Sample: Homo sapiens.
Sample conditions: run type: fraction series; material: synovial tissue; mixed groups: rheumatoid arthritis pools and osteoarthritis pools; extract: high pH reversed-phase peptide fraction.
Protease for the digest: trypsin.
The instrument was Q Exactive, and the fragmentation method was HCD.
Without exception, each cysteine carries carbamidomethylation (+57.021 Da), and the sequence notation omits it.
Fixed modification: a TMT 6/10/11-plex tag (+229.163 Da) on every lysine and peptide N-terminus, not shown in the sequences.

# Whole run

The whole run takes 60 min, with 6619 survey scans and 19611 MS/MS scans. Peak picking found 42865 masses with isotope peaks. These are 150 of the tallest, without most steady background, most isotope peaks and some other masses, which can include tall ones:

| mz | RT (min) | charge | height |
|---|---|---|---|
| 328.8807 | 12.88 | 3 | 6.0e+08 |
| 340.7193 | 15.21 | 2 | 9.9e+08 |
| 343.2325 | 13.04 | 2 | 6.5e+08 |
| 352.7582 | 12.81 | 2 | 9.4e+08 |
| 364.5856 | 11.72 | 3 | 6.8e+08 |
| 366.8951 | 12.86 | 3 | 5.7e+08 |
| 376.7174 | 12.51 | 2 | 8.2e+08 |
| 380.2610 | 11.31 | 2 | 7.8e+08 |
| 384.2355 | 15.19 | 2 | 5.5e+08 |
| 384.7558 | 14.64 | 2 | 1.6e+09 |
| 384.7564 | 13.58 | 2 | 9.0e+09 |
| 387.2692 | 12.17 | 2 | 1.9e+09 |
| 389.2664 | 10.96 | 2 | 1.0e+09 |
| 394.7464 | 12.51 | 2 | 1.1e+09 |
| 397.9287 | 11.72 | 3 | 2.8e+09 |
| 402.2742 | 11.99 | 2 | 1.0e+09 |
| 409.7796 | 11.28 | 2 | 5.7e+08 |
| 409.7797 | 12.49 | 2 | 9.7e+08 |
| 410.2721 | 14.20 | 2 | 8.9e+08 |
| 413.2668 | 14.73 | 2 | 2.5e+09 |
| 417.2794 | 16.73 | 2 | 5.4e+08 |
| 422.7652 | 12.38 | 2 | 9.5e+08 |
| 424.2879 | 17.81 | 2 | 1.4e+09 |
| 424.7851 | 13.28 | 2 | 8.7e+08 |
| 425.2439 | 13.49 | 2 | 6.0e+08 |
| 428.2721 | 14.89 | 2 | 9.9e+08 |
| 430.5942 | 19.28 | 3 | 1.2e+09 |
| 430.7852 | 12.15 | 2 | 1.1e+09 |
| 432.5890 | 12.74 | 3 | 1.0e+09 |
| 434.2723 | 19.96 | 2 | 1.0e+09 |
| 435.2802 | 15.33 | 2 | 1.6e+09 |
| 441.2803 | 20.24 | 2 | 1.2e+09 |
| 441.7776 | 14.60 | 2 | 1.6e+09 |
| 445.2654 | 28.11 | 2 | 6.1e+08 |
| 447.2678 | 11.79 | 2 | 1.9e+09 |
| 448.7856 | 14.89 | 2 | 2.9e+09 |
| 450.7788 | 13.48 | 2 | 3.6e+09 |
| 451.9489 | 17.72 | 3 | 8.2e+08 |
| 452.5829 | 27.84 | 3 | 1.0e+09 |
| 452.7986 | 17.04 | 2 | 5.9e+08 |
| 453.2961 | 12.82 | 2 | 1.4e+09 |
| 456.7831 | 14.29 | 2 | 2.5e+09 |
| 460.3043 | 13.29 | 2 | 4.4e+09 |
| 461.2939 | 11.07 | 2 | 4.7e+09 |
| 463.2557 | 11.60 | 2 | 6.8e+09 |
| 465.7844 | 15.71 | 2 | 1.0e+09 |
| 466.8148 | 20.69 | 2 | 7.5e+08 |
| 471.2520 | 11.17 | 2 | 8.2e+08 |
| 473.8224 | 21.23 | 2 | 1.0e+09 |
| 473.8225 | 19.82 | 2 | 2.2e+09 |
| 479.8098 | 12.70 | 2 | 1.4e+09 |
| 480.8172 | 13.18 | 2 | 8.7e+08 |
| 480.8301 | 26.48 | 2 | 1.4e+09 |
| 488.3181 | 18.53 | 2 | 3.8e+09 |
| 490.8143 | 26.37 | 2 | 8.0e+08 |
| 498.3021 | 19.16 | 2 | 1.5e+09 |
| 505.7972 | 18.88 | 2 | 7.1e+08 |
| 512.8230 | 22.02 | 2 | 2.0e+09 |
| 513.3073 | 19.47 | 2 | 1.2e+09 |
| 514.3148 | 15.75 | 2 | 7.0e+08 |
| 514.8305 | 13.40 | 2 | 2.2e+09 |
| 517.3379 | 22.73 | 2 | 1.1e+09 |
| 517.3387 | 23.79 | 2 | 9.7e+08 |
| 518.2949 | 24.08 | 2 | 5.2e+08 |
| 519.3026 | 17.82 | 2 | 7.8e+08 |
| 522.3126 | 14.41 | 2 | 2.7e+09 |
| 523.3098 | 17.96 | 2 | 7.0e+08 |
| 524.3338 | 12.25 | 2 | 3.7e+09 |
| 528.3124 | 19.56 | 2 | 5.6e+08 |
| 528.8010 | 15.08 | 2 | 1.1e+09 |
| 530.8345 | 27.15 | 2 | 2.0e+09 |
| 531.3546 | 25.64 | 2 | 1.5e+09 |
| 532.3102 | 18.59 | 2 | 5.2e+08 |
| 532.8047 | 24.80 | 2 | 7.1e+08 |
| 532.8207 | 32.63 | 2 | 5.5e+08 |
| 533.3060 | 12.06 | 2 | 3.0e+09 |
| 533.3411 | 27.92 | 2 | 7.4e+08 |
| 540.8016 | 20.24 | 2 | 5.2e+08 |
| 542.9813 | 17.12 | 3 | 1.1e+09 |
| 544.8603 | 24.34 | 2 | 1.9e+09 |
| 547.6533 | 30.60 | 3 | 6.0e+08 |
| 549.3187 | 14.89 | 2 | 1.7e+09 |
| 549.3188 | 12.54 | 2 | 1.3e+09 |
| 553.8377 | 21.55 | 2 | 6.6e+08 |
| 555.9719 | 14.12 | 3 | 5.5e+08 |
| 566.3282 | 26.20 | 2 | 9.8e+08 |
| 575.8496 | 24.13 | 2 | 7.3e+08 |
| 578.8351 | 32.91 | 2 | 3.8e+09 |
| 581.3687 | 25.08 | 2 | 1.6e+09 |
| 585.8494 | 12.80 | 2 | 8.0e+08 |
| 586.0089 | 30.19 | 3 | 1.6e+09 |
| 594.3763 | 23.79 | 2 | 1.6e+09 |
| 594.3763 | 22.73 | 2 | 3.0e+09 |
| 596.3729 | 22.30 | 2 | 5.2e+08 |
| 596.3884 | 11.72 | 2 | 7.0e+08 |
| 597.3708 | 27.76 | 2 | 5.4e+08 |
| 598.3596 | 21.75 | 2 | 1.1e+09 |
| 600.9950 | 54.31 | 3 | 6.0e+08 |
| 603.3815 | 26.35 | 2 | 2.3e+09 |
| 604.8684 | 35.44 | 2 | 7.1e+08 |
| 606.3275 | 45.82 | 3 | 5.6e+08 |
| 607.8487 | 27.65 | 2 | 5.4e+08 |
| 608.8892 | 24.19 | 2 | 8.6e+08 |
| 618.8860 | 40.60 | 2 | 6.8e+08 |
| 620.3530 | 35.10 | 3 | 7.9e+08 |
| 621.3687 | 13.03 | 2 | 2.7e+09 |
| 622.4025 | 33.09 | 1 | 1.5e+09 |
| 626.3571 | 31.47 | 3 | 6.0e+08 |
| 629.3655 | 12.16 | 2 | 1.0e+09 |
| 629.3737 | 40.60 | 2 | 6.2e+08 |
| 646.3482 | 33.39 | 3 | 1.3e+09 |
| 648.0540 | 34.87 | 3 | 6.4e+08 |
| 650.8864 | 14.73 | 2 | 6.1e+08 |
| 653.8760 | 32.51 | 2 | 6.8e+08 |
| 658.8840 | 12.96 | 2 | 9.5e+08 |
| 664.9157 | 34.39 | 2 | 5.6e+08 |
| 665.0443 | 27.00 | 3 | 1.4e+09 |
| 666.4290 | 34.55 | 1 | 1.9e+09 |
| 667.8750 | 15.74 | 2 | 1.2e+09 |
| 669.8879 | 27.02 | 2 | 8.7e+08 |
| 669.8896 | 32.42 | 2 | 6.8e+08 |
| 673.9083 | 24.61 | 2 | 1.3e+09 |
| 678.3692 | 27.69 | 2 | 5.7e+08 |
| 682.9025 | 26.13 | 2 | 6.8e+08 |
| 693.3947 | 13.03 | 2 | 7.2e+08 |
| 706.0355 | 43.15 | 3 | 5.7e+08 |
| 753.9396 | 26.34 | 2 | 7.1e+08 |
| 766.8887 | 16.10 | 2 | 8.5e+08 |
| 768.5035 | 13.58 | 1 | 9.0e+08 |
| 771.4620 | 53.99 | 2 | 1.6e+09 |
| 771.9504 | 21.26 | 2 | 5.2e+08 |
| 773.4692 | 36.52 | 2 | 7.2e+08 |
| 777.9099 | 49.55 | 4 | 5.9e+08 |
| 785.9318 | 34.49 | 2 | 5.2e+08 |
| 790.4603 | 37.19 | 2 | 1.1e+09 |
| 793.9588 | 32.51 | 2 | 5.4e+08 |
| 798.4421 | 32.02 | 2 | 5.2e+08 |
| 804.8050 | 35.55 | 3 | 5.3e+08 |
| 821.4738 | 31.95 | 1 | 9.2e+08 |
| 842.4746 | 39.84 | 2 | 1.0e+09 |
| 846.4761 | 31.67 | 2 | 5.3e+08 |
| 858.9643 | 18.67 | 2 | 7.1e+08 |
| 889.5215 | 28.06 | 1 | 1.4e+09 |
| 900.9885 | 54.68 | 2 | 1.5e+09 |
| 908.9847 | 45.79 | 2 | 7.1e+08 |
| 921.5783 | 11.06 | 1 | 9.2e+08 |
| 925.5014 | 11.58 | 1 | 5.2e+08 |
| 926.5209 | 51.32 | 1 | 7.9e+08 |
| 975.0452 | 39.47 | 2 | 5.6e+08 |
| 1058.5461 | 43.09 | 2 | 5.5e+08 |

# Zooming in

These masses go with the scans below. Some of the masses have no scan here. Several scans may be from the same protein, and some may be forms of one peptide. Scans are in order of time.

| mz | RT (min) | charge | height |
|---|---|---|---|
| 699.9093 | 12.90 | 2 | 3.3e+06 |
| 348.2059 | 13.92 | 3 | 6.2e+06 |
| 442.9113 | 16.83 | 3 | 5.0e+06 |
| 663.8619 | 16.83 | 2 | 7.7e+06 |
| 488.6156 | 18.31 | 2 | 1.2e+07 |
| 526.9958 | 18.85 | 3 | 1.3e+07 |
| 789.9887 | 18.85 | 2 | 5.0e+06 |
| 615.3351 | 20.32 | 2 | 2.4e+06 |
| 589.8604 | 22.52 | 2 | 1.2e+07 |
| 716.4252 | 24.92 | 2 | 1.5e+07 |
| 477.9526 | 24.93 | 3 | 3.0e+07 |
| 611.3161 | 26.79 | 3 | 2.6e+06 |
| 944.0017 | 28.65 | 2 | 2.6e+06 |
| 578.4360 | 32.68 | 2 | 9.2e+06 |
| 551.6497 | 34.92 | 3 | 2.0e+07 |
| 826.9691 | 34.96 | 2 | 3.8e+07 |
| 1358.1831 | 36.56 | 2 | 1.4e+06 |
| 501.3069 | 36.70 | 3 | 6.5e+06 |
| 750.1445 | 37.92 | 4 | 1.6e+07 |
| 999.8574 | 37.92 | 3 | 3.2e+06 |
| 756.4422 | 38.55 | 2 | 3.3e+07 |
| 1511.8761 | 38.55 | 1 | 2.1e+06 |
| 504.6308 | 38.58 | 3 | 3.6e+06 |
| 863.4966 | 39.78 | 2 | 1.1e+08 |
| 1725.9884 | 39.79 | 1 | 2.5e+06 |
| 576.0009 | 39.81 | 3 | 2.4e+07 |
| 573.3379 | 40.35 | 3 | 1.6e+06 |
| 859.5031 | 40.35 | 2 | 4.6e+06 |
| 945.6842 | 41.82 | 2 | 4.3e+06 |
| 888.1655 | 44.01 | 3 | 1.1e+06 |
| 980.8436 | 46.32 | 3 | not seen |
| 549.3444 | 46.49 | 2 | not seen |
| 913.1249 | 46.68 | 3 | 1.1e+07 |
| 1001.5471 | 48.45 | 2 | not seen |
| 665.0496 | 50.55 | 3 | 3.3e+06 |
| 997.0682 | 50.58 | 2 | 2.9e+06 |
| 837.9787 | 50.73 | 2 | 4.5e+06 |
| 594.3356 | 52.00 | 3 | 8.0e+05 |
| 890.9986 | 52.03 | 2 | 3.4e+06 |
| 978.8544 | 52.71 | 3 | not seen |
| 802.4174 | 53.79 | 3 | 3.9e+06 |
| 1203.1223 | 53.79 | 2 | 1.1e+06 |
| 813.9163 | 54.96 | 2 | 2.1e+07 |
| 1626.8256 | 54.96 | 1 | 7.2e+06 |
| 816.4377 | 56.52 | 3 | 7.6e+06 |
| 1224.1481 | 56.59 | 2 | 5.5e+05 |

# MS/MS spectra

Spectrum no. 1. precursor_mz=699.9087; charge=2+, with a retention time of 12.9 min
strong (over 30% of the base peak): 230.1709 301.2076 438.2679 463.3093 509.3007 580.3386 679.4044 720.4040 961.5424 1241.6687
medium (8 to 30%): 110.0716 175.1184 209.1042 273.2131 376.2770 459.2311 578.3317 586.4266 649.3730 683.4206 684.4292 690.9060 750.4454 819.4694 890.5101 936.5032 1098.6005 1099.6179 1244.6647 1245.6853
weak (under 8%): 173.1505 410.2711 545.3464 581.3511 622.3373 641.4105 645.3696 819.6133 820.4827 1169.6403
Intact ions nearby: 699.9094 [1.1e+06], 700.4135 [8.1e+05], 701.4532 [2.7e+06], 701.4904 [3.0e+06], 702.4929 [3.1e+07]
Candidate peptides:
* AHAAVAADSK, very high, 99%
What each peak is:
  376.2770 y(1)
  463.3093 y(2)
  578.3317 y(3)
  649.3730 y(4)
  720.4040 y(5)
  819.4694 y(6)
  890.5101 y(7)
  961.5424 y(8)
  1098.6005 y(9)
  301.2076 b(1)
  438.2679 b(2)
  509.3007 b(3)
  580.3386 b(4)
  679.4044 b(5)
  750.4454 b(6)
  936.5032 b(8)
  273.2131 a(1)
  410.2711 a(2)
  690.9060 precursor-H2O++
  209.1042 internal-HA
  110.0716 imm. H
  230.1709 cleaved tag

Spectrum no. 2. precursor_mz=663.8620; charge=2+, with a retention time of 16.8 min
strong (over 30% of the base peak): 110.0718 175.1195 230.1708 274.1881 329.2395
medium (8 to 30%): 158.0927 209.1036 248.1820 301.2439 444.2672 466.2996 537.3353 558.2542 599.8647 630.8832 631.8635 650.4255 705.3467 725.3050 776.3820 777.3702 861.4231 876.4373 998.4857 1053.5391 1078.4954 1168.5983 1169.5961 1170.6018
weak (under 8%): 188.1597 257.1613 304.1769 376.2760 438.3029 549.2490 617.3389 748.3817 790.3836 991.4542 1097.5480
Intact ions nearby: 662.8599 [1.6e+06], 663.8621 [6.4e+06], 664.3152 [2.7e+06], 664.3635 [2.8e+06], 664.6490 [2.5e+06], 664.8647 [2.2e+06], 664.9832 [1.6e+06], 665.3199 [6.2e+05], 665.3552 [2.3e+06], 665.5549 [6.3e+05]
Candidate peptides:
* VHAIQCDVR, very high, 99%
What each peak is:
  175.1195 y(1)
  274.1881 y(2)
  549.2490 y(4)
  790.3836 y(6)
  861.4231 y(7)
  998.4857 y(8)
  329.2395 b(1)
  466.2996 b(2)
  537.3353 b(3)
  650.4255 b(4)
  1053.5391 b(7)
  158.0927 y(1)-NH3
  257.1613 y(2)-NH3
  301.2439 a(1)
  438.3029 a(2)
  209.1036 internal-HA
  110.0718 imm. H
  230.1708 cleaved tag

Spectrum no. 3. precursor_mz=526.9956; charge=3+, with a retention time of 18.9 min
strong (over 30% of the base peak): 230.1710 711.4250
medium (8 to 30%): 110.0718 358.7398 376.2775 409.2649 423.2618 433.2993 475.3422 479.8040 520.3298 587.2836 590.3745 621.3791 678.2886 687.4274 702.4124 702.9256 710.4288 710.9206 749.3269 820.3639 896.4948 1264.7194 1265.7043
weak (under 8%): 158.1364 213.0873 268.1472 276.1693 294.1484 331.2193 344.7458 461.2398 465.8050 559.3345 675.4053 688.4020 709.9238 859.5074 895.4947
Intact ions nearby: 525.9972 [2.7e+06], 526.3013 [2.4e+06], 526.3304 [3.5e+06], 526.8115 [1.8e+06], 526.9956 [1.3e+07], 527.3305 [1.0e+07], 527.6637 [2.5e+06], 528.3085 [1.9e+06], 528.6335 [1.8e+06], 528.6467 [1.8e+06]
Candidate peptides:
* KEEITSGK, very high, 99%
What each peak is:
  376.2775 y(1)
  433.2993 y(2)
  520.3298 y(3)
  621.3791 y(4)
  358.7398 b(2)++
  423.2618 b(3)++
  479.8040 b(4)++
  230.1710 cleaved tag

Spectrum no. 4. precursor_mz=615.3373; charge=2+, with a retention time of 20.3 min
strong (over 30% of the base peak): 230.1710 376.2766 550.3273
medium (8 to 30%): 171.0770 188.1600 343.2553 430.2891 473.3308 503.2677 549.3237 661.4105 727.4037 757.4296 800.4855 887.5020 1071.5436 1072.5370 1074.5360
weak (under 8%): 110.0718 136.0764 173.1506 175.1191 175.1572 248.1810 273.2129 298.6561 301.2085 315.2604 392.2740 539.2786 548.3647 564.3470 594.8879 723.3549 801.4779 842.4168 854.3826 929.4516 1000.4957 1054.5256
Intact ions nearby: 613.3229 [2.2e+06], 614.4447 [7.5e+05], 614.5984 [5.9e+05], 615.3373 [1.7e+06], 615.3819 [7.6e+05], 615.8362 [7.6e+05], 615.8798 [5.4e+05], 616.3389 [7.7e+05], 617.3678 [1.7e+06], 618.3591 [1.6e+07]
Candidate peptides:
* ASDYGMK, very high, 99%
What each peak is:
  376.2766 y(1)
  564.3470 y(3)
  727.4037 y(4)
  929.4516 y(6)
  301.2085 b(1)
  503.2677 b(3)
  723.3549 b(5)
  854.3826 b(6)
  273.2129 a(1)
  136.0764 imm. Y
  230.1710 cleaved tag

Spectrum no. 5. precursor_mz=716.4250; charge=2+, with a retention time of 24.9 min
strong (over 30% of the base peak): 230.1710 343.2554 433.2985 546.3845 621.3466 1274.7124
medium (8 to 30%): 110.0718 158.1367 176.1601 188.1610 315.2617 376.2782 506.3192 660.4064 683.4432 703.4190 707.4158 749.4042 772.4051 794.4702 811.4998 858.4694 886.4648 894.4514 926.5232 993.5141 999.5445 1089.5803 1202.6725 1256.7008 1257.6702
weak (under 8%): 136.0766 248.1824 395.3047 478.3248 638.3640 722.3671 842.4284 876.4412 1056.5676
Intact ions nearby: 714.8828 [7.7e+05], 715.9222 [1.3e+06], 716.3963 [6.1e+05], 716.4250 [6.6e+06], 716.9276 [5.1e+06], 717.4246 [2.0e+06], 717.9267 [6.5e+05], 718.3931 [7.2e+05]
Candidate peptides:
* LYDQHLGK, very high, 99%
What each peak is:
  376.2782 y(1)
  433.2985 y(2)
  546.3845 y(3)
  683.4432 y(4)
  811.4998 y(5)
  926.5232 y(6)
  1089.5803 y(7)
  343.2554 b(1)
  506.3192 b(2)
  621.3466 b(3)
  749.4042 b(4)
  886.4648 b(5)
  999.5445 b(6)
  1056.5676 b(7)
  794.4702 y(5)-NH3
  315.2617 a(1)
  478.3248 a(2)
  858.4694 a(5)
  707.4158 precursor-H2O++
  110.0718 imm. H
  136.0766 imm. Y
  230.1710 cleaved tag

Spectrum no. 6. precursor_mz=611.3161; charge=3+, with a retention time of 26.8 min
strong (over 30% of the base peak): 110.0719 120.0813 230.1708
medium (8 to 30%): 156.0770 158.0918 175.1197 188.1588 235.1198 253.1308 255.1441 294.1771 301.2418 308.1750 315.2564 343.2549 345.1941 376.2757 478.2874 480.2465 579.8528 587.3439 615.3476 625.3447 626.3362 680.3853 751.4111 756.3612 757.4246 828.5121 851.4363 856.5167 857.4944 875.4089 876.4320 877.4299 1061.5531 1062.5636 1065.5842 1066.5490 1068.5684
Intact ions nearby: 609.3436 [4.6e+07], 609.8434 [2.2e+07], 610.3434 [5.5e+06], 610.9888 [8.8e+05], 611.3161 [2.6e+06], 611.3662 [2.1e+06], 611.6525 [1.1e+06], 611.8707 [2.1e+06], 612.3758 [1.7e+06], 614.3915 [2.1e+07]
Candidate peptides:
* TFHFNTVEEVHSR, high, 90%
What each peak is:
  175.1197 y(1)
  756.3612 y(6)
  478.2874 b(2)
  615.3476 b(3)
  308.1750 b(3)++
  158.0918 y(1)-NH3
  480.2465 b(6)-H2O++
  587.3439 a(3)
  110.0719 imm. H
  120.0813 imm. F
  230.1708 cleaved tag

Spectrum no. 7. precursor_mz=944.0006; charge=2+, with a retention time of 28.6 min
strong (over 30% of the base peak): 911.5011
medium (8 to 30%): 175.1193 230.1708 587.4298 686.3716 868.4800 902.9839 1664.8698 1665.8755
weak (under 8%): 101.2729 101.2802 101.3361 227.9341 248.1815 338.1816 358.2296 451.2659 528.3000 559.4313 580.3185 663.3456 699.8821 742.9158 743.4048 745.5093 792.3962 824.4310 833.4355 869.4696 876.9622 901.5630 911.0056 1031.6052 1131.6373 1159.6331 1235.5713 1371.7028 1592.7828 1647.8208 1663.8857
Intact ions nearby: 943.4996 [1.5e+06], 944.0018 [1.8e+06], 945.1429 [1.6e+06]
Candidate peptides:
* KWQEEM[Oxidation]ELYR picked at isotope +1, very high, 99%
What each peak is:
  175.1193 y(1)
  338.1816 y(2)
  451.2659 y(3)
  580.3185 y(4)
  587.4298 b(1)
  901.5630 b(3)
  1159.6331 b(5)
  663.3456 y(5)-CH4SO
  1235.5713 y(9)-CH4SO
  559.4313 a(1)
  745.5093 a(2)
  911.5011 precursor-CH4SO++
  230.1708 cleaved tag

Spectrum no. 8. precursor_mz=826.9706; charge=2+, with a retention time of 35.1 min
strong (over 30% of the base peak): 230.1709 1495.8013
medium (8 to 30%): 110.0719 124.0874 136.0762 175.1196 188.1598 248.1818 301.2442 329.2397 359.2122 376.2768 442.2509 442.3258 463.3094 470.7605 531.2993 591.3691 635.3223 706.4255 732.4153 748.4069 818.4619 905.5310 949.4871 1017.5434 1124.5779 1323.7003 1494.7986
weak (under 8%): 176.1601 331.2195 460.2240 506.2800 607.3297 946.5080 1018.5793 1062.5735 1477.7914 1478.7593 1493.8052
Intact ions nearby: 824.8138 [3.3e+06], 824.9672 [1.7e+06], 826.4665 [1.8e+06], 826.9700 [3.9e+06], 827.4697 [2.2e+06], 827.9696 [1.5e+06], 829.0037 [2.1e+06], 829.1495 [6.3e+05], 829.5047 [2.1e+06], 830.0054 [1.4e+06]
Candidate peptides:
* EFEISNLQSK, very high, 99%
What each peak is:
  376.2768 y(1)
  463.3094 y(2)
  591.3691 y(3)
  905.5310 y(6)
  359.2122 b(1)
  506.2800 b(2)
  635.3223 b(3)
  748.4069 b(4)
  949.4871 b(6)
  1062.5735 b(7)
  331.2195 a(1)
  607.3297 a(3)
  818.4619 precursor-NH3++
  230.1709 cleaved tag

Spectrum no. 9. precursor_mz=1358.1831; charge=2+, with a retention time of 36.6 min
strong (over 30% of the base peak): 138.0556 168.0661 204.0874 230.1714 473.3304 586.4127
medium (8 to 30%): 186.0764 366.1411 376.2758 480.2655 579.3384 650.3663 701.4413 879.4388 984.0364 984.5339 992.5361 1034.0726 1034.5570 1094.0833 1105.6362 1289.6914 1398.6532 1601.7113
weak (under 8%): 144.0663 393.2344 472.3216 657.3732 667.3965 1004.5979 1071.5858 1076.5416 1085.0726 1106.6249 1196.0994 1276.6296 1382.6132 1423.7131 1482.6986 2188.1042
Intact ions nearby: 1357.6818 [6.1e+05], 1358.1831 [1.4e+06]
Candidate peptides:
* YSVAN[Glycan:HexNAc2Hex2]DTGFVDIPK picked at isotope +1, high, 90%
What each peak is:
  376.2758 y(1)
  473.3304 y(2)
  586.4127 y(3)
  701.4413 y(4)
  1004.5979 y(7)
  1105.6362 y(8)
  393.2344 b(1)
  480.2655 b(2)
  579.3384 b(3)
  650.3663 b(4)
  879.4388 b(6)
  1398.6532 b(11)
  138.0556 HexNAc fragment
  144.0663 HexNAc fragment
  168.0661 HexNAc-2H2O
  186.0764 HexNAc-H2O
  204.0874 HexNAc
  366.1411 HexHexNAc
  992.5361 Y0++
  1094.0833 Y1++
  1276.6296 Y3++
  230.1714 cleaved tag

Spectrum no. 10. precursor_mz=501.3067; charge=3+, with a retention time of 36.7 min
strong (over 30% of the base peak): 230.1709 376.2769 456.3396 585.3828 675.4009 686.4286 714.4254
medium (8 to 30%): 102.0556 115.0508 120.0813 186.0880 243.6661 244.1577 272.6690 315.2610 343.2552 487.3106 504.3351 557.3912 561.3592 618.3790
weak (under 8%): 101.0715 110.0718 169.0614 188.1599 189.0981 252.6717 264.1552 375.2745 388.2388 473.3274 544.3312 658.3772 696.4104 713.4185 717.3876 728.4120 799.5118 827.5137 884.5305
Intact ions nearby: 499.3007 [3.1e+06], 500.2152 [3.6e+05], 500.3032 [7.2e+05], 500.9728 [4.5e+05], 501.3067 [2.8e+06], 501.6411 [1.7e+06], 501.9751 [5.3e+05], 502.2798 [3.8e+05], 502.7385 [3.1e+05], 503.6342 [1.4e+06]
Candidate peptides:
* ILEEIGGGQK, very high, 99%
What each peak is:
  376.2769 y(1)
  504.3351 y(2)
  252.6717 y(2)++
  561.3592 y(3)
  618.3790 y(4)
  675.4009 y(5)
  343.2552 b(1)
  456.3396 b(2)
  585.3828 b(3)
  714.4254 b(4)
  827.5137 b(5)
  884.5305 b(6)
  487.3106 y(2)-NH3
  244.1577 y(2)-NH3++
  544.3312 y(3)-NH3
  272.6690 y(3)-NH3++
  658.3772 y(5)-NH3
  696.4104 b(4)-H2O
  315.2610 a(1)
  557.3912 a(3)
  686.4286 a(4)
  799.5118 a(5)
  115.0508 internal-GG
  186.0880 internal-GQ
  101.0715 imm. Q
  102.0556 imm. E
  230.1709 cleaved tag

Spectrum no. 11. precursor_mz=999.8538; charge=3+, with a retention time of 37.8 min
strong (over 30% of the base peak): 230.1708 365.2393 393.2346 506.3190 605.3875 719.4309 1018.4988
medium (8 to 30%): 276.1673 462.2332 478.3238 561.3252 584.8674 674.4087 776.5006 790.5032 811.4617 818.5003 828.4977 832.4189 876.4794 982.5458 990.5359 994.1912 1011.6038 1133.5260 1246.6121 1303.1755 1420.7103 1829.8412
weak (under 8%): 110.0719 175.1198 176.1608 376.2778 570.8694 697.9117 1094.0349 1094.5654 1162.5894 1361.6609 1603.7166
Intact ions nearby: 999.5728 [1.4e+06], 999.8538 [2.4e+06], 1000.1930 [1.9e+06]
Candidate peptides:
* YPALHKPENQDIDWGALEGETR, very high, 99%
What each peak is:
  175.1198 y(1)
  276.1673 y(2)
  462.2332 y(4)
  832.4189 y(8)
  1018.4988 y(9)
  1133.5260 y(10)
  1246.6121 y(11)
  1829.8412 y(16)
  1162.5894 y(18)++
  1303.1755 y(21)++
  393.2346 b(1)
  561.3252 b(3)
  674.4087 b(4)
  811.4617 b(5)
  584.8674 b(6)++
  697.9117 b(8)++
  876.4794 b(11)++
  990.5359 b(13)++
  365.2393 a(1)
  994.1912 precursor-NH3+++
  776.5006 internal-PALHK
  110.0719 imm. H
  230.1708 cleaved tag

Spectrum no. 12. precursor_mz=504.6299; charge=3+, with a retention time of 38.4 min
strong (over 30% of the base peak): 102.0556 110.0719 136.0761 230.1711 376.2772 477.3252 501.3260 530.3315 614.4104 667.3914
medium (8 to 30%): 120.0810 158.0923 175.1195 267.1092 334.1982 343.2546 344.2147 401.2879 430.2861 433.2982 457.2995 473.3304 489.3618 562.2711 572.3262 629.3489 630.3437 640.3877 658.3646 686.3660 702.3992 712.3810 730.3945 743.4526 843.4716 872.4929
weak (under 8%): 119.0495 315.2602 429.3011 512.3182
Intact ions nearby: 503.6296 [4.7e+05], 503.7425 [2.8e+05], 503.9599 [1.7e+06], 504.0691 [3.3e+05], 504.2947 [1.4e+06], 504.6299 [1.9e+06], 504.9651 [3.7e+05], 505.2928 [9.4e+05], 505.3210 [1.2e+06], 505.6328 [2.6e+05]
Candidate peptides:
* LSALEEYTK, very high, 99%
What each peak is:
  376.2772 y(1)
  477.3252 y(2)
  640.3877 y(3)
  343.2546 b(1)
  430.2861 b(2)
  501.3260 b(3)
  614.4104 b(4)
  743.4526 b(5)
  872.4929 b(6)
  315.2602 a(1)
  473.3304 a(3)
  102.0556 imm. E
  136.0761 imm. Y
  230.1711 cleaved tag

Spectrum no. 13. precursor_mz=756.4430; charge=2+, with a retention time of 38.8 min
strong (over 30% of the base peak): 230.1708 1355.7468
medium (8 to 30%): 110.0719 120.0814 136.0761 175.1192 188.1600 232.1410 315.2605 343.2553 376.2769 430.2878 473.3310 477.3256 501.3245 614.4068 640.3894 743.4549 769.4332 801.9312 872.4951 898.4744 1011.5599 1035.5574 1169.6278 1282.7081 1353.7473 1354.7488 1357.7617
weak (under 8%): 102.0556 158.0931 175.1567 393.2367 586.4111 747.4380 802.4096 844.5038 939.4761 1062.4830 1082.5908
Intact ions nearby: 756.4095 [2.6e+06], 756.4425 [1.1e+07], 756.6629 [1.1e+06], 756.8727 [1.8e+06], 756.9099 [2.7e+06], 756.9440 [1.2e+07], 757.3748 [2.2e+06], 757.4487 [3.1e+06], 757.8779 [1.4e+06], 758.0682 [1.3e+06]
The same neutral mass as scan 12, in a different charge state and at about the same time. Shared peaks include that scan's b(2), b(3), b(4), b(5), b(6), y(1), y(2) and y(3).
Candidate peptides:
* LSALEEYTK, very high, 99%
What each peak is:
  376.2769 y(1)
  477.3256 y(2)
  640.3894 y(3)
  769.4332 y(4)
  898.4744 y(5)
  1011.5599 y(6)
  1082.5908 y(7)
  1169.6278 y(8)
  343.2553 b(1)
  430.2878 b(2)
  501.3245 b(3)
  614.4068 b(4)
  743.4549 b(5)
  872.4951 b(6)
  1035.5574 b(7)
  315.2605 a(1)
  473.3310 a(3)
  586.4111 a(4)
  844.5038 a(6)
  747.4380 precursor-H2O++
  102.0556 imm. E
  136.0761 imm. Y
  230.1708 cleaved tag

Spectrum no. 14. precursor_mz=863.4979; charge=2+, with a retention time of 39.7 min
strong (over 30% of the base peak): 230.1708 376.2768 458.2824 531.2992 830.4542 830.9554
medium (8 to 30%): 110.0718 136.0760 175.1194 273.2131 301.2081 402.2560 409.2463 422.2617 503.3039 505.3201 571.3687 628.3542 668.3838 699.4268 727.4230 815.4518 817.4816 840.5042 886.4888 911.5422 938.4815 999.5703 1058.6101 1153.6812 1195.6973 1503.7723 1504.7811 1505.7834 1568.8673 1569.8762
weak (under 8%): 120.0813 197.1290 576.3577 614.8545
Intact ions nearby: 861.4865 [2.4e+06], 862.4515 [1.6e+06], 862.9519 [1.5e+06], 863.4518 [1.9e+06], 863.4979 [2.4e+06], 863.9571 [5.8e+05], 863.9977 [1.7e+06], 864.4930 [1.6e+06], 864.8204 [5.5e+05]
Candidate peptides:
* ATEPVIAFYEK, very high, 99%
What each peak is:
  376.2768 y(1)
  505.3201 y(2)
  668.3838 y(3)
  815.4518 y(4)
  886.4888 y(5)
  999.5703 y(6)
  1195.6973 y(8)
  301.2081 b(1)
  402.2560 b(2)
  531.2992 b(3)
  628.3542 b(4)
  727.4230 b(5)
  840.5042 b(6)
  911.5422 b(7)
  1058.6101 b(8)
  273.2131 a(1)
  503.3039 a(3)
  699.4268 a(5)
  197.1290 internal-PV
  120.0813 imm. F
  136.0760 imm. Y
  230.1708 cleaved tag

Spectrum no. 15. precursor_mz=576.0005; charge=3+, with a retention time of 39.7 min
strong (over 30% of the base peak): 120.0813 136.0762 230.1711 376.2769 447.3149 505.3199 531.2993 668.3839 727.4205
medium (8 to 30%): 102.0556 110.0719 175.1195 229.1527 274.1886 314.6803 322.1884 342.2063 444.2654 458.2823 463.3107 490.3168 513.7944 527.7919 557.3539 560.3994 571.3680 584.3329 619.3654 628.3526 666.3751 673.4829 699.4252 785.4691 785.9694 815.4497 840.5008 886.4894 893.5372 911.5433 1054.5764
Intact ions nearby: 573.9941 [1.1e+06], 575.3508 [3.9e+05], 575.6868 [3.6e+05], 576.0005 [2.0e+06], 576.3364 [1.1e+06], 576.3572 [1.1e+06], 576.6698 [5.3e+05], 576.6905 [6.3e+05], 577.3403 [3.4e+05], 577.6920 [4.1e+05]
The same neutral mass as scan 14, in a different charge state and at about the same time. Shared peaks include scan 14's b(5), b(6), b(7), y(1), y(2), y(3), y(4) and y(5).
Candidate peptides:
* ATEPVIAFYEK, very high, 99%
What each peak is:
  376.2769 y(1)
  505.3199 y(2)
  668.3839 y(3)
  815.4497 y(4)
  886.4894 y(5)
  531.2993 b(3)
  628.3526 b(4)
  727.4205 b(5)
  840.5008 b(6)
  911.5433 b(7)
  893.5372 b(7)-H2O
  699.4252 a(5)
  102.0556 imm. E
  120.0813 imm. F
  136.0762 imm. Y
  230.1711 cleaved tag

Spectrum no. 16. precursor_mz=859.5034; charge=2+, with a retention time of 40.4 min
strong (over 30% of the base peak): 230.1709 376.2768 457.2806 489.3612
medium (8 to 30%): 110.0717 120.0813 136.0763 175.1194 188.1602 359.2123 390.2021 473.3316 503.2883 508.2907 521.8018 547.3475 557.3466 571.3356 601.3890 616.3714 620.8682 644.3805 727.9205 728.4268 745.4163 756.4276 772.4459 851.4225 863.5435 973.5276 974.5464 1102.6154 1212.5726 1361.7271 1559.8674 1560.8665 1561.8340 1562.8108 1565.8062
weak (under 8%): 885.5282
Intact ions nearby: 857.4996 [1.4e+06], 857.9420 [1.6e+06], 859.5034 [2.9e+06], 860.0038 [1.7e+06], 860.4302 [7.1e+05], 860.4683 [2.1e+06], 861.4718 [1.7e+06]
Candidate peptides:
* CLLELDQQIK, very high, 99%
What each peak is:
  376.2768 y(1)
  489.3612 y(2)
  390.2021 b(1)
  503.2883 b(2)
  616.3714 b(3)
  745.4163 b(4)
  973.5276 b(6)
  230.1709 cleaved tag

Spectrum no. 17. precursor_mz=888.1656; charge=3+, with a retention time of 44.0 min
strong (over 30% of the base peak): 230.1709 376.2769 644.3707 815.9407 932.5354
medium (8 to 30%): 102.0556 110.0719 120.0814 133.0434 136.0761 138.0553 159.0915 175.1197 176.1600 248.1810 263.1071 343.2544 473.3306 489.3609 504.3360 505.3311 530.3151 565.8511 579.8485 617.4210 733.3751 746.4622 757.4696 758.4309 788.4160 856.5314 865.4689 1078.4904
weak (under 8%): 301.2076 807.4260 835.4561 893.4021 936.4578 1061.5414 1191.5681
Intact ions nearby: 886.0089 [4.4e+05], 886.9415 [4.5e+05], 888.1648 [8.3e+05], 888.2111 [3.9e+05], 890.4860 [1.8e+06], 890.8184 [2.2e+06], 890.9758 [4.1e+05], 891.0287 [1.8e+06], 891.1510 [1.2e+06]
Candidate peptides:
* KAENTGVELDDVWELQK picked at isotope +1, very high, 99%
What each peak is:
  376.2769 y(1)
  504.3360 y(2)
  617.4210 y(3)
  746.4622 y(4)
  932.5354 y(5)
  530.3151 b(6)++
  579.8485 b(7)++
  644.3707 b(8)++
  758.4309 b(10)++
  815.9407 b(11)++
  865.4689 b(12)++
  807.4260 b(11)-NH3++
  102.0556 imm. E
  159.0915 imm. W
  230.1709 cleaved tag

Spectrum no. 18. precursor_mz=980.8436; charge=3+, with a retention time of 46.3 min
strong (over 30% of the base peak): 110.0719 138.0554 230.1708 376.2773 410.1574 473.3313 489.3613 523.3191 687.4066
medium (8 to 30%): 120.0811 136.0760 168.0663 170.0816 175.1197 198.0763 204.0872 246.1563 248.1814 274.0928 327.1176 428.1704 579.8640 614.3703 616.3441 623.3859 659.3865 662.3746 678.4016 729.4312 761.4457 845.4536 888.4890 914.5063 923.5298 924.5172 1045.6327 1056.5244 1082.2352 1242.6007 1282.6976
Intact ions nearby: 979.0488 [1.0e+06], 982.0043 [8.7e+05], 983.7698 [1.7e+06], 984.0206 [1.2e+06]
Candidate peptides:
* KLETDISQMQGEM[Oxidation]EDILQEAR picked at isotope +2, low, 50%
* KLETDISQM[Oxidation]QGEMEDILQEAR picked at isotope +2, low, 40%
What each peak is under the best match:
  175.1197 y(1)
  246.1563 y(2)
  616.3441 y(5)
  729.4312 y(6)
  1045.6327 b(5)
  523.3191 b(5)++
  579.8640 b(6)++
  623.3859 b(7)++
  687.4066 b(8)++
  1242.6007 y(11)-CH4SO
  614.3703 b(7)-H2O++
  678.4016 b(8)-H2O++
  230.1708 cleaved tag

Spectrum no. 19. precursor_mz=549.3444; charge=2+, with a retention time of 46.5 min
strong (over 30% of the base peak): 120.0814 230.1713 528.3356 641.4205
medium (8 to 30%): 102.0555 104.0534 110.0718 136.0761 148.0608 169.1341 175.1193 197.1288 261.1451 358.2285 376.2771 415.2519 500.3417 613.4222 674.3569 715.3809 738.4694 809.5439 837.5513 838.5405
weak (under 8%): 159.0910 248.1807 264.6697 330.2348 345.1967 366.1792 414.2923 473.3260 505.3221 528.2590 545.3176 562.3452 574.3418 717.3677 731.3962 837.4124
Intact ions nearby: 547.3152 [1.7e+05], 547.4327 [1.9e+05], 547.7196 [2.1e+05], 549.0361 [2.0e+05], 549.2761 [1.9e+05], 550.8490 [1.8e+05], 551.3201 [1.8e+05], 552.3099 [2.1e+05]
Candidate peptides:
* QGLLPVLE, very high, 99%
What each peak is:
  148.0608 y(1)
  261.1451 y(2)
  358.2285 b(1)
  415.2519 b(2)
  528.3356 b(3)
  641.4205 b(4)
  738.4694 b(5)
  330.2348 a(1)
  500.3417 a(3)
  613.4222 a(4)
  169.1341 internal-PV-CO
  197.1288 internal-PV
  102.0555 imm. E
  230.1713 cleaved tag

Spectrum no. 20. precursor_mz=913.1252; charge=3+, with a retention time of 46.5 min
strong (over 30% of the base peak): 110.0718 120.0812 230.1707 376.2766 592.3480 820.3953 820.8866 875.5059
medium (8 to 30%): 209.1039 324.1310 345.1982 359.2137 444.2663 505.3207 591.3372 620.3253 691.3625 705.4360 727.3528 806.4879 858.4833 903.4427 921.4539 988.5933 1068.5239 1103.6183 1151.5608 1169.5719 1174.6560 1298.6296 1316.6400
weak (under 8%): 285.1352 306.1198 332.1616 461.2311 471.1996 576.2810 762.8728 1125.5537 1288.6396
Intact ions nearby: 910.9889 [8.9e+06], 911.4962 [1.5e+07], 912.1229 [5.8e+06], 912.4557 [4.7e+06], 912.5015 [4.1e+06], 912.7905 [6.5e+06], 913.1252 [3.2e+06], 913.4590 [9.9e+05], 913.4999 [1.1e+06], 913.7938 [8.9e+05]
Candidate peptides: none found

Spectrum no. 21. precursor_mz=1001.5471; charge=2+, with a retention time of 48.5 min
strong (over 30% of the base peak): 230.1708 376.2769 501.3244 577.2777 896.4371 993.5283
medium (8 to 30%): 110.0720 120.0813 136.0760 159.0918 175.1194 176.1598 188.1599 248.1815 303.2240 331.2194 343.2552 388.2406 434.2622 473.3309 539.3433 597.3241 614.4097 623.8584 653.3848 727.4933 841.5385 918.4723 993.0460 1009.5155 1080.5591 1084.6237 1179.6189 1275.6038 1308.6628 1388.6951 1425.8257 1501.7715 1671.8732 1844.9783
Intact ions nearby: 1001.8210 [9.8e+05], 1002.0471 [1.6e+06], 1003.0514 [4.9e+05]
Candidate peptides:
* TGIILNNELLDLCER, very high, 99%
What each peak is:
  175.1194 y(1)
  577.2777 y(4)
  918.4723 y(7)
  1275.6038 y(10)
  1388.6951 y(11)
  1501.7715 y(12)
  1671.8732 y(14)
  331.2194 b(1)
  388.2406 b(2)
  501.3244 b(3)
  614.4097 b(4)
  727.4933 b(5)
  841.5385 b(6)
  1084.6237 b(8)
  1425.8257 b(11)
  303.2240 a(1)
  473.3309 a(3)
  230.1708 cleaved tag

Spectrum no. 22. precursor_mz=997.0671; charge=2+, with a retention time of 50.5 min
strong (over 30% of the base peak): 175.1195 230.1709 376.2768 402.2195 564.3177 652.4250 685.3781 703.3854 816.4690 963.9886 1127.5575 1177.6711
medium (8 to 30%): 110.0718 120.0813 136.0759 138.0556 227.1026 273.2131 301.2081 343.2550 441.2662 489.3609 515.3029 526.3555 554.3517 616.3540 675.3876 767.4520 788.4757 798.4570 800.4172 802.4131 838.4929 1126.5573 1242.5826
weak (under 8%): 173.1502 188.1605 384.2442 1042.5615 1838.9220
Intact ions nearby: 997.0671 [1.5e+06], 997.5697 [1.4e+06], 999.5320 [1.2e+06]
Candidate peptides:
* GDITSIPELADYIK, very high, 99%
What each peak is:
  376.2768 y(1)
  489.3609 y(2)
  652.4250 y(3)
  767.4520 y(4)
  838.4929 y(5)
  1177.6711 y(8)
  402.2195 b(2)
  515.3029 b(3)
  616.3540 b(4)
  703.3854 b(5)
  816.4690 b(6)
  1042.5615 b(8)
  685.3781 b(5)-H2O
  798.4570 b(6)-H2O
  675.3876 a(5)
  788.4757 a(6)
  227.1026 internal-PE
  136.0759 imm. Y
  230.1709 cleaved tag

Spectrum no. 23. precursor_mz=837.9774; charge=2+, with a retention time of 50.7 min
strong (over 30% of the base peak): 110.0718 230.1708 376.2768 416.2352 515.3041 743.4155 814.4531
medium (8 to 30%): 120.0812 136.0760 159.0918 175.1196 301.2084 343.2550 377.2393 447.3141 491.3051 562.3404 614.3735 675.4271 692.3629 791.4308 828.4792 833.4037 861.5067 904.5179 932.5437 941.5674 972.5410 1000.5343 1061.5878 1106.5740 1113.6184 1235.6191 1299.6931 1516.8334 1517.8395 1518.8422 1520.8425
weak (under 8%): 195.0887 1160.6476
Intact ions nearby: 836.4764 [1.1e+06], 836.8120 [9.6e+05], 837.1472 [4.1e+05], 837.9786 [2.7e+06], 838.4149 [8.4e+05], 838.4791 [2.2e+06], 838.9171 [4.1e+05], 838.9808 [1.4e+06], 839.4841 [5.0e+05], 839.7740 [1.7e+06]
Candidate peptides:
* ADVVEAWIADK, very high, 99%
What each peak is:
  376.2768 y(1)
  491.3051 y(2)
  562.3404 y(3)
  675.4271 y(4)
  861.5067 y(5)
  932.5437 y(6)
  1061.5878 y(7)
  1160.6476 y(8)
  301.2084 b(1)
  416.2352 b(2)
  515.3041 b(3)
  614.3735 b(4)
  743.4155 b(5)
  814.4531 b(6)
  1000.5343 b(7)
  1113.6184 b(8)
  1299.6931 b(10)
  972.5410 a(7)
  159.0918 imm. W
  230.1708 cleaved tag

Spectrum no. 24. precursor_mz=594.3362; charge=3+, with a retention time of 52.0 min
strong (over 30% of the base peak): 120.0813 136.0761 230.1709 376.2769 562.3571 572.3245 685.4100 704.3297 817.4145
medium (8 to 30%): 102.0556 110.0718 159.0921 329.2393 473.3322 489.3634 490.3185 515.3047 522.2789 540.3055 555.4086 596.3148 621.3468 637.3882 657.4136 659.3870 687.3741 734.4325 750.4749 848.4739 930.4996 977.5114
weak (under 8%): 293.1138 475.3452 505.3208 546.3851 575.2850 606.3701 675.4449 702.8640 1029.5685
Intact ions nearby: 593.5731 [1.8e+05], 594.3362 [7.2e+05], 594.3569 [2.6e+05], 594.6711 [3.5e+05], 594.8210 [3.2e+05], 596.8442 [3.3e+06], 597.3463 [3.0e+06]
Candidate peptides:
* DVAGLYEEIWK, very high, 98%
What each peak is:
  376.2769 y(1)
  562.3571 y(2)
  675.4449 y(3)
  515.3047 b(3)
  572.3245 b(4)
  685.4100 b(5)
  848.4739 b(6)
  977.5114 b(7)
  657.4136 a(5)
  293.1138 internal-YE
  102.0556 imm. E
  136.0761 imm. Y
  159.0921 imm. W
  230.1709 cleaved tag

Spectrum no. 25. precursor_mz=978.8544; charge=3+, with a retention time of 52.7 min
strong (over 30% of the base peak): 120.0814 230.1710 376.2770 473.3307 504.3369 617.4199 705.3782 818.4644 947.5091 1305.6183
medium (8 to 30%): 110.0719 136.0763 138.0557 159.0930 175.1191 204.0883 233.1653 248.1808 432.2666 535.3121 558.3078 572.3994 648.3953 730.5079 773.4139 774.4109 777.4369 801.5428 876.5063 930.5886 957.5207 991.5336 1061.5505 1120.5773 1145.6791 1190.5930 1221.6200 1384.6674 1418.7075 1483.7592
Candidate peptides:
* QEAFLENEDLGNSLGSAEALLQK, very high, 99%
What each peak is:
  376.2770 y(1)
  504.3369 y(2)
  617.4199 y(3)
  730.5079 y(4)
  801.5428 y(5)
  930.5886 y(6)
  1145.6791 y(9)
  558.3078 b(3)
  705.3782 b(4)
  818.4644 b(5)
  947.5091 b(6)
  1061.5505 b(7)
  1190.5930 b(8)
  1305.6183 b(9)
  1418.7075 b(10)
  120.0814 imm. F
  230.1710 cleaved tag

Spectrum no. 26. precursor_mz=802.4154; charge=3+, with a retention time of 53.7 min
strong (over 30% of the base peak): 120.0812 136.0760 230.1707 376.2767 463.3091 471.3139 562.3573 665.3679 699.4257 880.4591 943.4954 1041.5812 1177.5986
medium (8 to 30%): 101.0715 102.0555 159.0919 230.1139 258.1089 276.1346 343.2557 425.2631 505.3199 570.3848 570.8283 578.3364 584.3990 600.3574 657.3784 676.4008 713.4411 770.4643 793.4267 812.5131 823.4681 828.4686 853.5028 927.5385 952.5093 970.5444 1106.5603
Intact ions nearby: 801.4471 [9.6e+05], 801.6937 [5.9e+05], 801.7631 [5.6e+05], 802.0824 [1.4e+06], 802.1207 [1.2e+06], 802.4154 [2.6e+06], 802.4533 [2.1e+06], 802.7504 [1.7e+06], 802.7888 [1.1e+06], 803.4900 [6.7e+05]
Candidate peptides:
* LQLEDDYAFQEFNWK picked at isotope +1, very high, 99%
What each peak is:
  376.2767 y(1)
  562.3573 y(2)
  676.4008 y(3)
  823.4681 y(4)
  952.5093 y(5)
  343.2557 b(1)
  471.3139 b(2)
  584.3990 b(3)
  713.4411 b(4)
  828.4686 b(5)
  943.4954 b(6)
  1106.5603 b(7)
  1177.5986 b(8)
  230.1139 internal-QE-CO
  258.1089 internal-QE
  276.1346 internal-FQ
  101.0715 imm. Q
  102.0555 imm. E
  120.0812 imm. F
  136.0760 imm. Y
  159.0919 imm. W
  230.1707 cleaved tag

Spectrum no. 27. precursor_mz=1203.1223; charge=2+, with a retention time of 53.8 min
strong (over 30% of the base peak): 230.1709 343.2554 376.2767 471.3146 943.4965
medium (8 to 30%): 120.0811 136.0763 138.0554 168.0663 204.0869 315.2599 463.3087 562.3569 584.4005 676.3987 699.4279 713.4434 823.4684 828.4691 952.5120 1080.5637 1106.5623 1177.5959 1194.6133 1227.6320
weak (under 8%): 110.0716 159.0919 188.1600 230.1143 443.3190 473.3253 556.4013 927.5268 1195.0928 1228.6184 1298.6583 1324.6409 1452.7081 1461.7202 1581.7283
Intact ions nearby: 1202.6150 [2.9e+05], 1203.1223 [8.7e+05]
Candidate peptides:
* LQLEDDYAFQEFNWK picked at isotope +1, very high, 99%
What each peak is:
  376.2767 y(1)
  562.3569 y(2)
  676.3987 y(3)
  823.4684 y(4)
  952.5120 y(5)
  1080.5637 y(6)
  1227.6320 y(7)
  343.2554 b(1)
  471.3146 b(2)
  584.4005 b(3)
  713.4434 b(4)
  828.4691 b(5)
  943.4965 b(6)
  1106.5623 b(7)
  1177.5959 b(8)
  315.2599 a(1)
  443.3190 a(2)
  556.4013 a(3)
  120.0811 imm. F
  136.0763 imm. Y
  159.0919 imm. W
  230.1709 cleaved tag

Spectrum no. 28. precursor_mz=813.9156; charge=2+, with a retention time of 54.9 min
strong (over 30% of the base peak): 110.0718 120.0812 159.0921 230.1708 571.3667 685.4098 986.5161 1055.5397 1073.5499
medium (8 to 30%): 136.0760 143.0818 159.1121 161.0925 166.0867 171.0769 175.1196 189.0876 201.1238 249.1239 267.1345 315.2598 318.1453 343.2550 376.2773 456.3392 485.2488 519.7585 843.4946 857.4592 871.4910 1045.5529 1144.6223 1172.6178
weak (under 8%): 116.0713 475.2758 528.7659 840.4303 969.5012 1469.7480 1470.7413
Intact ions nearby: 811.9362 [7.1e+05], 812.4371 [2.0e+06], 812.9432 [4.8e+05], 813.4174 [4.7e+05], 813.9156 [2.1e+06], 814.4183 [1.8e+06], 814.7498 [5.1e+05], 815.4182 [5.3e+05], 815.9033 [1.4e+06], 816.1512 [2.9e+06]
Candidate peptides:
* LLDNWDSVTSTF, very high, 99%
What each peak is:
  166.0867 y(1)
  267.1345 y(2)
  343.2550 b(1)
  456.3392 b(2)
  571.3667 b(3)
  685.4098 b(4)
  871.4910 b(5)
  986.5161 b(6)
  1073.5499 b(7)
  1172.6178 b(8)
  249.1239 y(2)-H2O
  1055.5397 b(7)-H2O
  315.2598 a(1)
  843.4946 a(5)
  1045.5529 a(7)
  1144.6223 a(8)
  161.0925 internal-TS-CO
  171.0769 internal-TS-H2O
  189.0876 internal-TS
  201.1238 internal-VT
  120.0812 imm. F
  159.0921 imm. W
  230.1708 cleaved tag

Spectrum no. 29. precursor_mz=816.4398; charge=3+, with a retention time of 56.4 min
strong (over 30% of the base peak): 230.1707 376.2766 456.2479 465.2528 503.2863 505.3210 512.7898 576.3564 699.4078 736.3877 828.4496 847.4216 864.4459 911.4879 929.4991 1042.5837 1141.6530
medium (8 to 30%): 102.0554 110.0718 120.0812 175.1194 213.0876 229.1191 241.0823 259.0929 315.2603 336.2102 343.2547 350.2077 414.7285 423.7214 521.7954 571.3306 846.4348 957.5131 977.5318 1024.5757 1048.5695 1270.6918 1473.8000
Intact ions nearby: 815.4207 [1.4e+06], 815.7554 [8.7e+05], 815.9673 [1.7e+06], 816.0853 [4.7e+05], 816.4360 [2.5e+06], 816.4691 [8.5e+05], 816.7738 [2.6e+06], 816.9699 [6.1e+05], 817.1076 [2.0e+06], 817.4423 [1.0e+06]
Candidate peptides:
* ICPVETLVEEAIQCAEK, very high, 99%
What each peak is:
  376.2766 y(1)
  505.3210 y(2)
  576.3564 y(3)
  736.3877 y(4)
  864.4459 y(5)
  977.5318 y(6)
  1048.5695 y(7)
  343.2547 b(1)
  503.2863 b(2)
  699.4078 b(4)
  828.4496 b(5)
  929.4991 b(6)
  1042.5837 b(7)
  1141.6530 b(8)
  1270.6918 b(9)
  846.4348 y(5)-H2O
  847.4216 y(5)-NH3
  423.7214 y(5)-H2O++
  911.4879 b(6)-H2O
  1024.5757 b(7)-H2O
  315.2603 a(1)
  229.1191 internal-VE
  241.0823 internal-EE-H2O
  259.0929 internal-EE
  102.0554 imm. E
  230.1707 cleaved tag

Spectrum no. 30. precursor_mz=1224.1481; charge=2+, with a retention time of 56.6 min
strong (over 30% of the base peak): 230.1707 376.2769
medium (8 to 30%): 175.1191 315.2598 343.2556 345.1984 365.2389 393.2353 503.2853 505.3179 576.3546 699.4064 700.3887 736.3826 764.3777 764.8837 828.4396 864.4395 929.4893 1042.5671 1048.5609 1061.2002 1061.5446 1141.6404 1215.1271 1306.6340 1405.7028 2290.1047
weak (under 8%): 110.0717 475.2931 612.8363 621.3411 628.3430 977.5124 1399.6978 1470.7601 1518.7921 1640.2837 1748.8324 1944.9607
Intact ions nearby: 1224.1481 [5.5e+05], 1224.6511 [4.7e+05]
Same neutral mass as scan 29, at another charge and at about the same time. The peaks in common include that scan's b(8), y(1), y(2), y(3), y(4), y(5), y(6) and y(7).
Candidate peptides:
* ICPVETLVEEAIQCAEK, very high, 99%
What each peak is:
  376.2769 y(1)
  505.3179 y(2)
  576.3546 y(3)
  736.3826 y(4)
  864.4395 y(5)
  977.5124 y(6)
  1048.5609 y(7)
  1306.6340 y(9)
  1405.7028 y(10)
  1518.7921 y(11)
  343.2556 b(1)
  503.2853 b(2)
  699.4064 b(4)
  828.4396 b(5)
  929.4893 b(6)
  1042.5671 b(7)
  1141.6404 b(8)
  1399.6978 b(10)
  1470.7601 b(11)
  315.2598 a(1)
  475.2931 a(2)
  1215.1271 precursor-H2O++
  230.1707 cleaved tag

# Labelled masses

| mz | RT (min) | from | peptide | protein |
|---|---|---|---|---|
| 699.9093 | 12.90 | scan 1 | AHAAVAADSK | GGT5 |
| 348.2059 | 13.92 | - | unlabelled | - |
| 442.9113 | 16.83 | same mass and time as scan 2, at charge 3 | VHAIQCDVR | DECR1 |
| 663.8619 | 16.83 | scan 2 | VHAIQCDVR | DECR1 |
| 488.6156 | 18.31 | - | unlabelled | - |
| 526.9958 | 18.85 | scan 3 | KEEITSGK | MYH2 |
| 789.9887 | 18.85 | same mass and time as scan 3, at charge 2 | KEEITSGK | MYH2 |
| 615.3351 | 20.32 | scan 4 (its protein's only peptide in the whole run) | ASDYGMK | MLEC (rests on one peptide) |
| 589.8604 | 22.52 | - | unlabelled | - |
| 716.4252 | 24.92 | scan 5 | LYDQHLGK | MYH2 (or a close relative) |
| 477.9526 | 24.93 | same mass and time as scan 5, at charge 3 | LYDQHLGK | MYH2 (or a close relative) |
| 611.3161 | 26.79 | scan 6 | TFHFNTVEEVHSR | SERPINB1 |
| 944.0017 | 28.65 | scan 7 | KWQEEM[Oxidation]ELYR picked at isotope +1 | APOA1 |
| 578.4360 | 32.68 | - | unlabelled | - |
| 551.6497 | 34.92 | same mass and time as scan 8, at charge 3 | EFEISNLQSK | MYH2 |
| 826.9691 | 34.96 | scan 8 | EFEISNLQSK | MYH2 |
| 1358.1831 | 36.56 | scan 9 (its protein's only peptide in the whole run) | YSVAN[Glycan:HexNAc2Hex2]DTGFVDIPK picked at isotope +1 | CTSL (rests on one peptide) |
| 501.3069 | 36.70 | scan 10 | ILEEIGGGQK | LCP1 |
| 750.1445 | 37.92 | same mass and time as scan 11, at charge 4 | YPALHKPENQDIDWGALEGETR | LCP1 |
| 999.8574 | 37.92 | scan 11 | YPALHKPENQDIDWGALEGETR | LCP1 |
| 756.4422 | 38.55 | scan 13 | LSALEEYTK | APOA1 |
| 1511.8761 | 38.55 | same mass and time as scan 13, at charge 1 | LSALEEYTK | APOA1 |
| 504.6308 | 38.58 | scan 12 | LSALEEYTK | APOA1 |
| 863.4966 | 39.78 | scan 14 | ATEPVIAFYEK | AK1 |
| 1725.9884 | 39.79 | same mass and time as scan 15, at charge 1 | ATEPVIAFYEK | AK1 |
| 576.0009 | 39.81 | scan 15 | ATEPVIAFYEK | AK1 |
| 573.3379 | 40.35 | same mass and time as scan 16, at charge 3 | CLLELDQQIK | SPTA1 |
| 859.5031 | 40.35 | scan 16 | CLLELDQQIK | SPTA1 |
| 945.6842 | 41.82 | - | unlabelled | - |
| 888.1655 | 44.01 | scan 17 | KAENTGVELDDVWELQK picked at isotope +1 | SPTA1 |
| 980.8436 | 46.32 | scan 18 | KLETDISQMQGEM[Oxidation]EDILQEAR picked at isotope +2 (site uncertain) | MYH2 |
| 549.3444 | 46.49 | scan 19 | QGLLPVLE | APOA1 |
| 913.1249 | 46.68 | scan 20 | unlabelled | - |
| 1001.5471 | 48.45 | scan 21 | TGIILNNELLDLCER | GGT5 |
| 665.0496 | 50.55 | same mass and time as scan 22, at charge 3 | GDITSIPELADYIK | FERMT2 |
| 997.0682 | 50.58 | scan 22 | GDITSIPELADYIK | FERMT2 |
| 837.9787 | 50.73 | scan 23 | ADVVEAWIADK | SPTA1 |
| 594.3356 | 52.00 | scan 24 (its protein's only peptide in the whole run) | DVAGLYEEIWK | MAMDC2 (rests on one peptide) |
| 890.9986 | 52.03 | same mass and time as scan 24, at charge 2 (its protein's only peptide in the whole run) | DVAGLYEEIWK | MAMDC2 (rests on one peptide) |
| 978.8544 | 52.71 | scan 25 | QEAFLENEDLGNSLGSAEALLQK | SPTA1 |
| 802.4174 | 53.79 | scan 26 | LQLEDDYAFQEFNWK picked at isotope +1 | SPTA1 |
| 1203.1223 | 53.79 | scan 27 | LQLEDDYAFQEFNWK picked at isotope +1 | SPTA1 |
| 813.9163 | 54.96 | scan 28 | LLDNWDSVTSTF | APOA1 |
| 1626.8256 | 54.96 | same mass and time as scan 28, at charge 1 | LLDNWDSVTSTF | APOA1 |
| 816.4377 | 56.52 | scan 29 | ICPVETLVEEAIQCAEK | ECHS1 |
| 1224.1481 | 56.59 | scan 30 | ICPVETLVEEAIQCAEK | ECHS1 |

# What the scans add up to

- Scans 1 and 21: 2 peptides of Glutathione hydrolase 5 proenzyme (GGT5, P36269). These scans cover residues 42-51 and 420-434 of its 586 residues.
- Scans 3, 5, 8 and 18: 4 peptides of Myosin-2 (MYH2, Q9UKX2). These scans cover residues 207-214, 555-562, 1090-1099 and 1735-1755 of its 1941 residues. 1 of the peptides could also come from a close relative.
- Scans 7, 12, 13, 19 and 28: 4 peptides of Apolipoprotein A-I (APOA1, P02647). These scans cover residues 70-81, 131-140, 240-247 and 254-262 of its 267 residues.
- Scans 10 and 11: 2 peptides of Plastin-2 (LCP1, P13796). These scans cover residues 374-395 and 506-515 of its 627 residues.
- Scans 16, 17, 23, 25, 26 and 27: 5 peptides of Spectrin alpha chain, erythrocytic 1 (SPTA1, P02549). These scans cover residues 495-517, 1102-1118, 1922-1947 and 2101-2110 of its 2419 residues.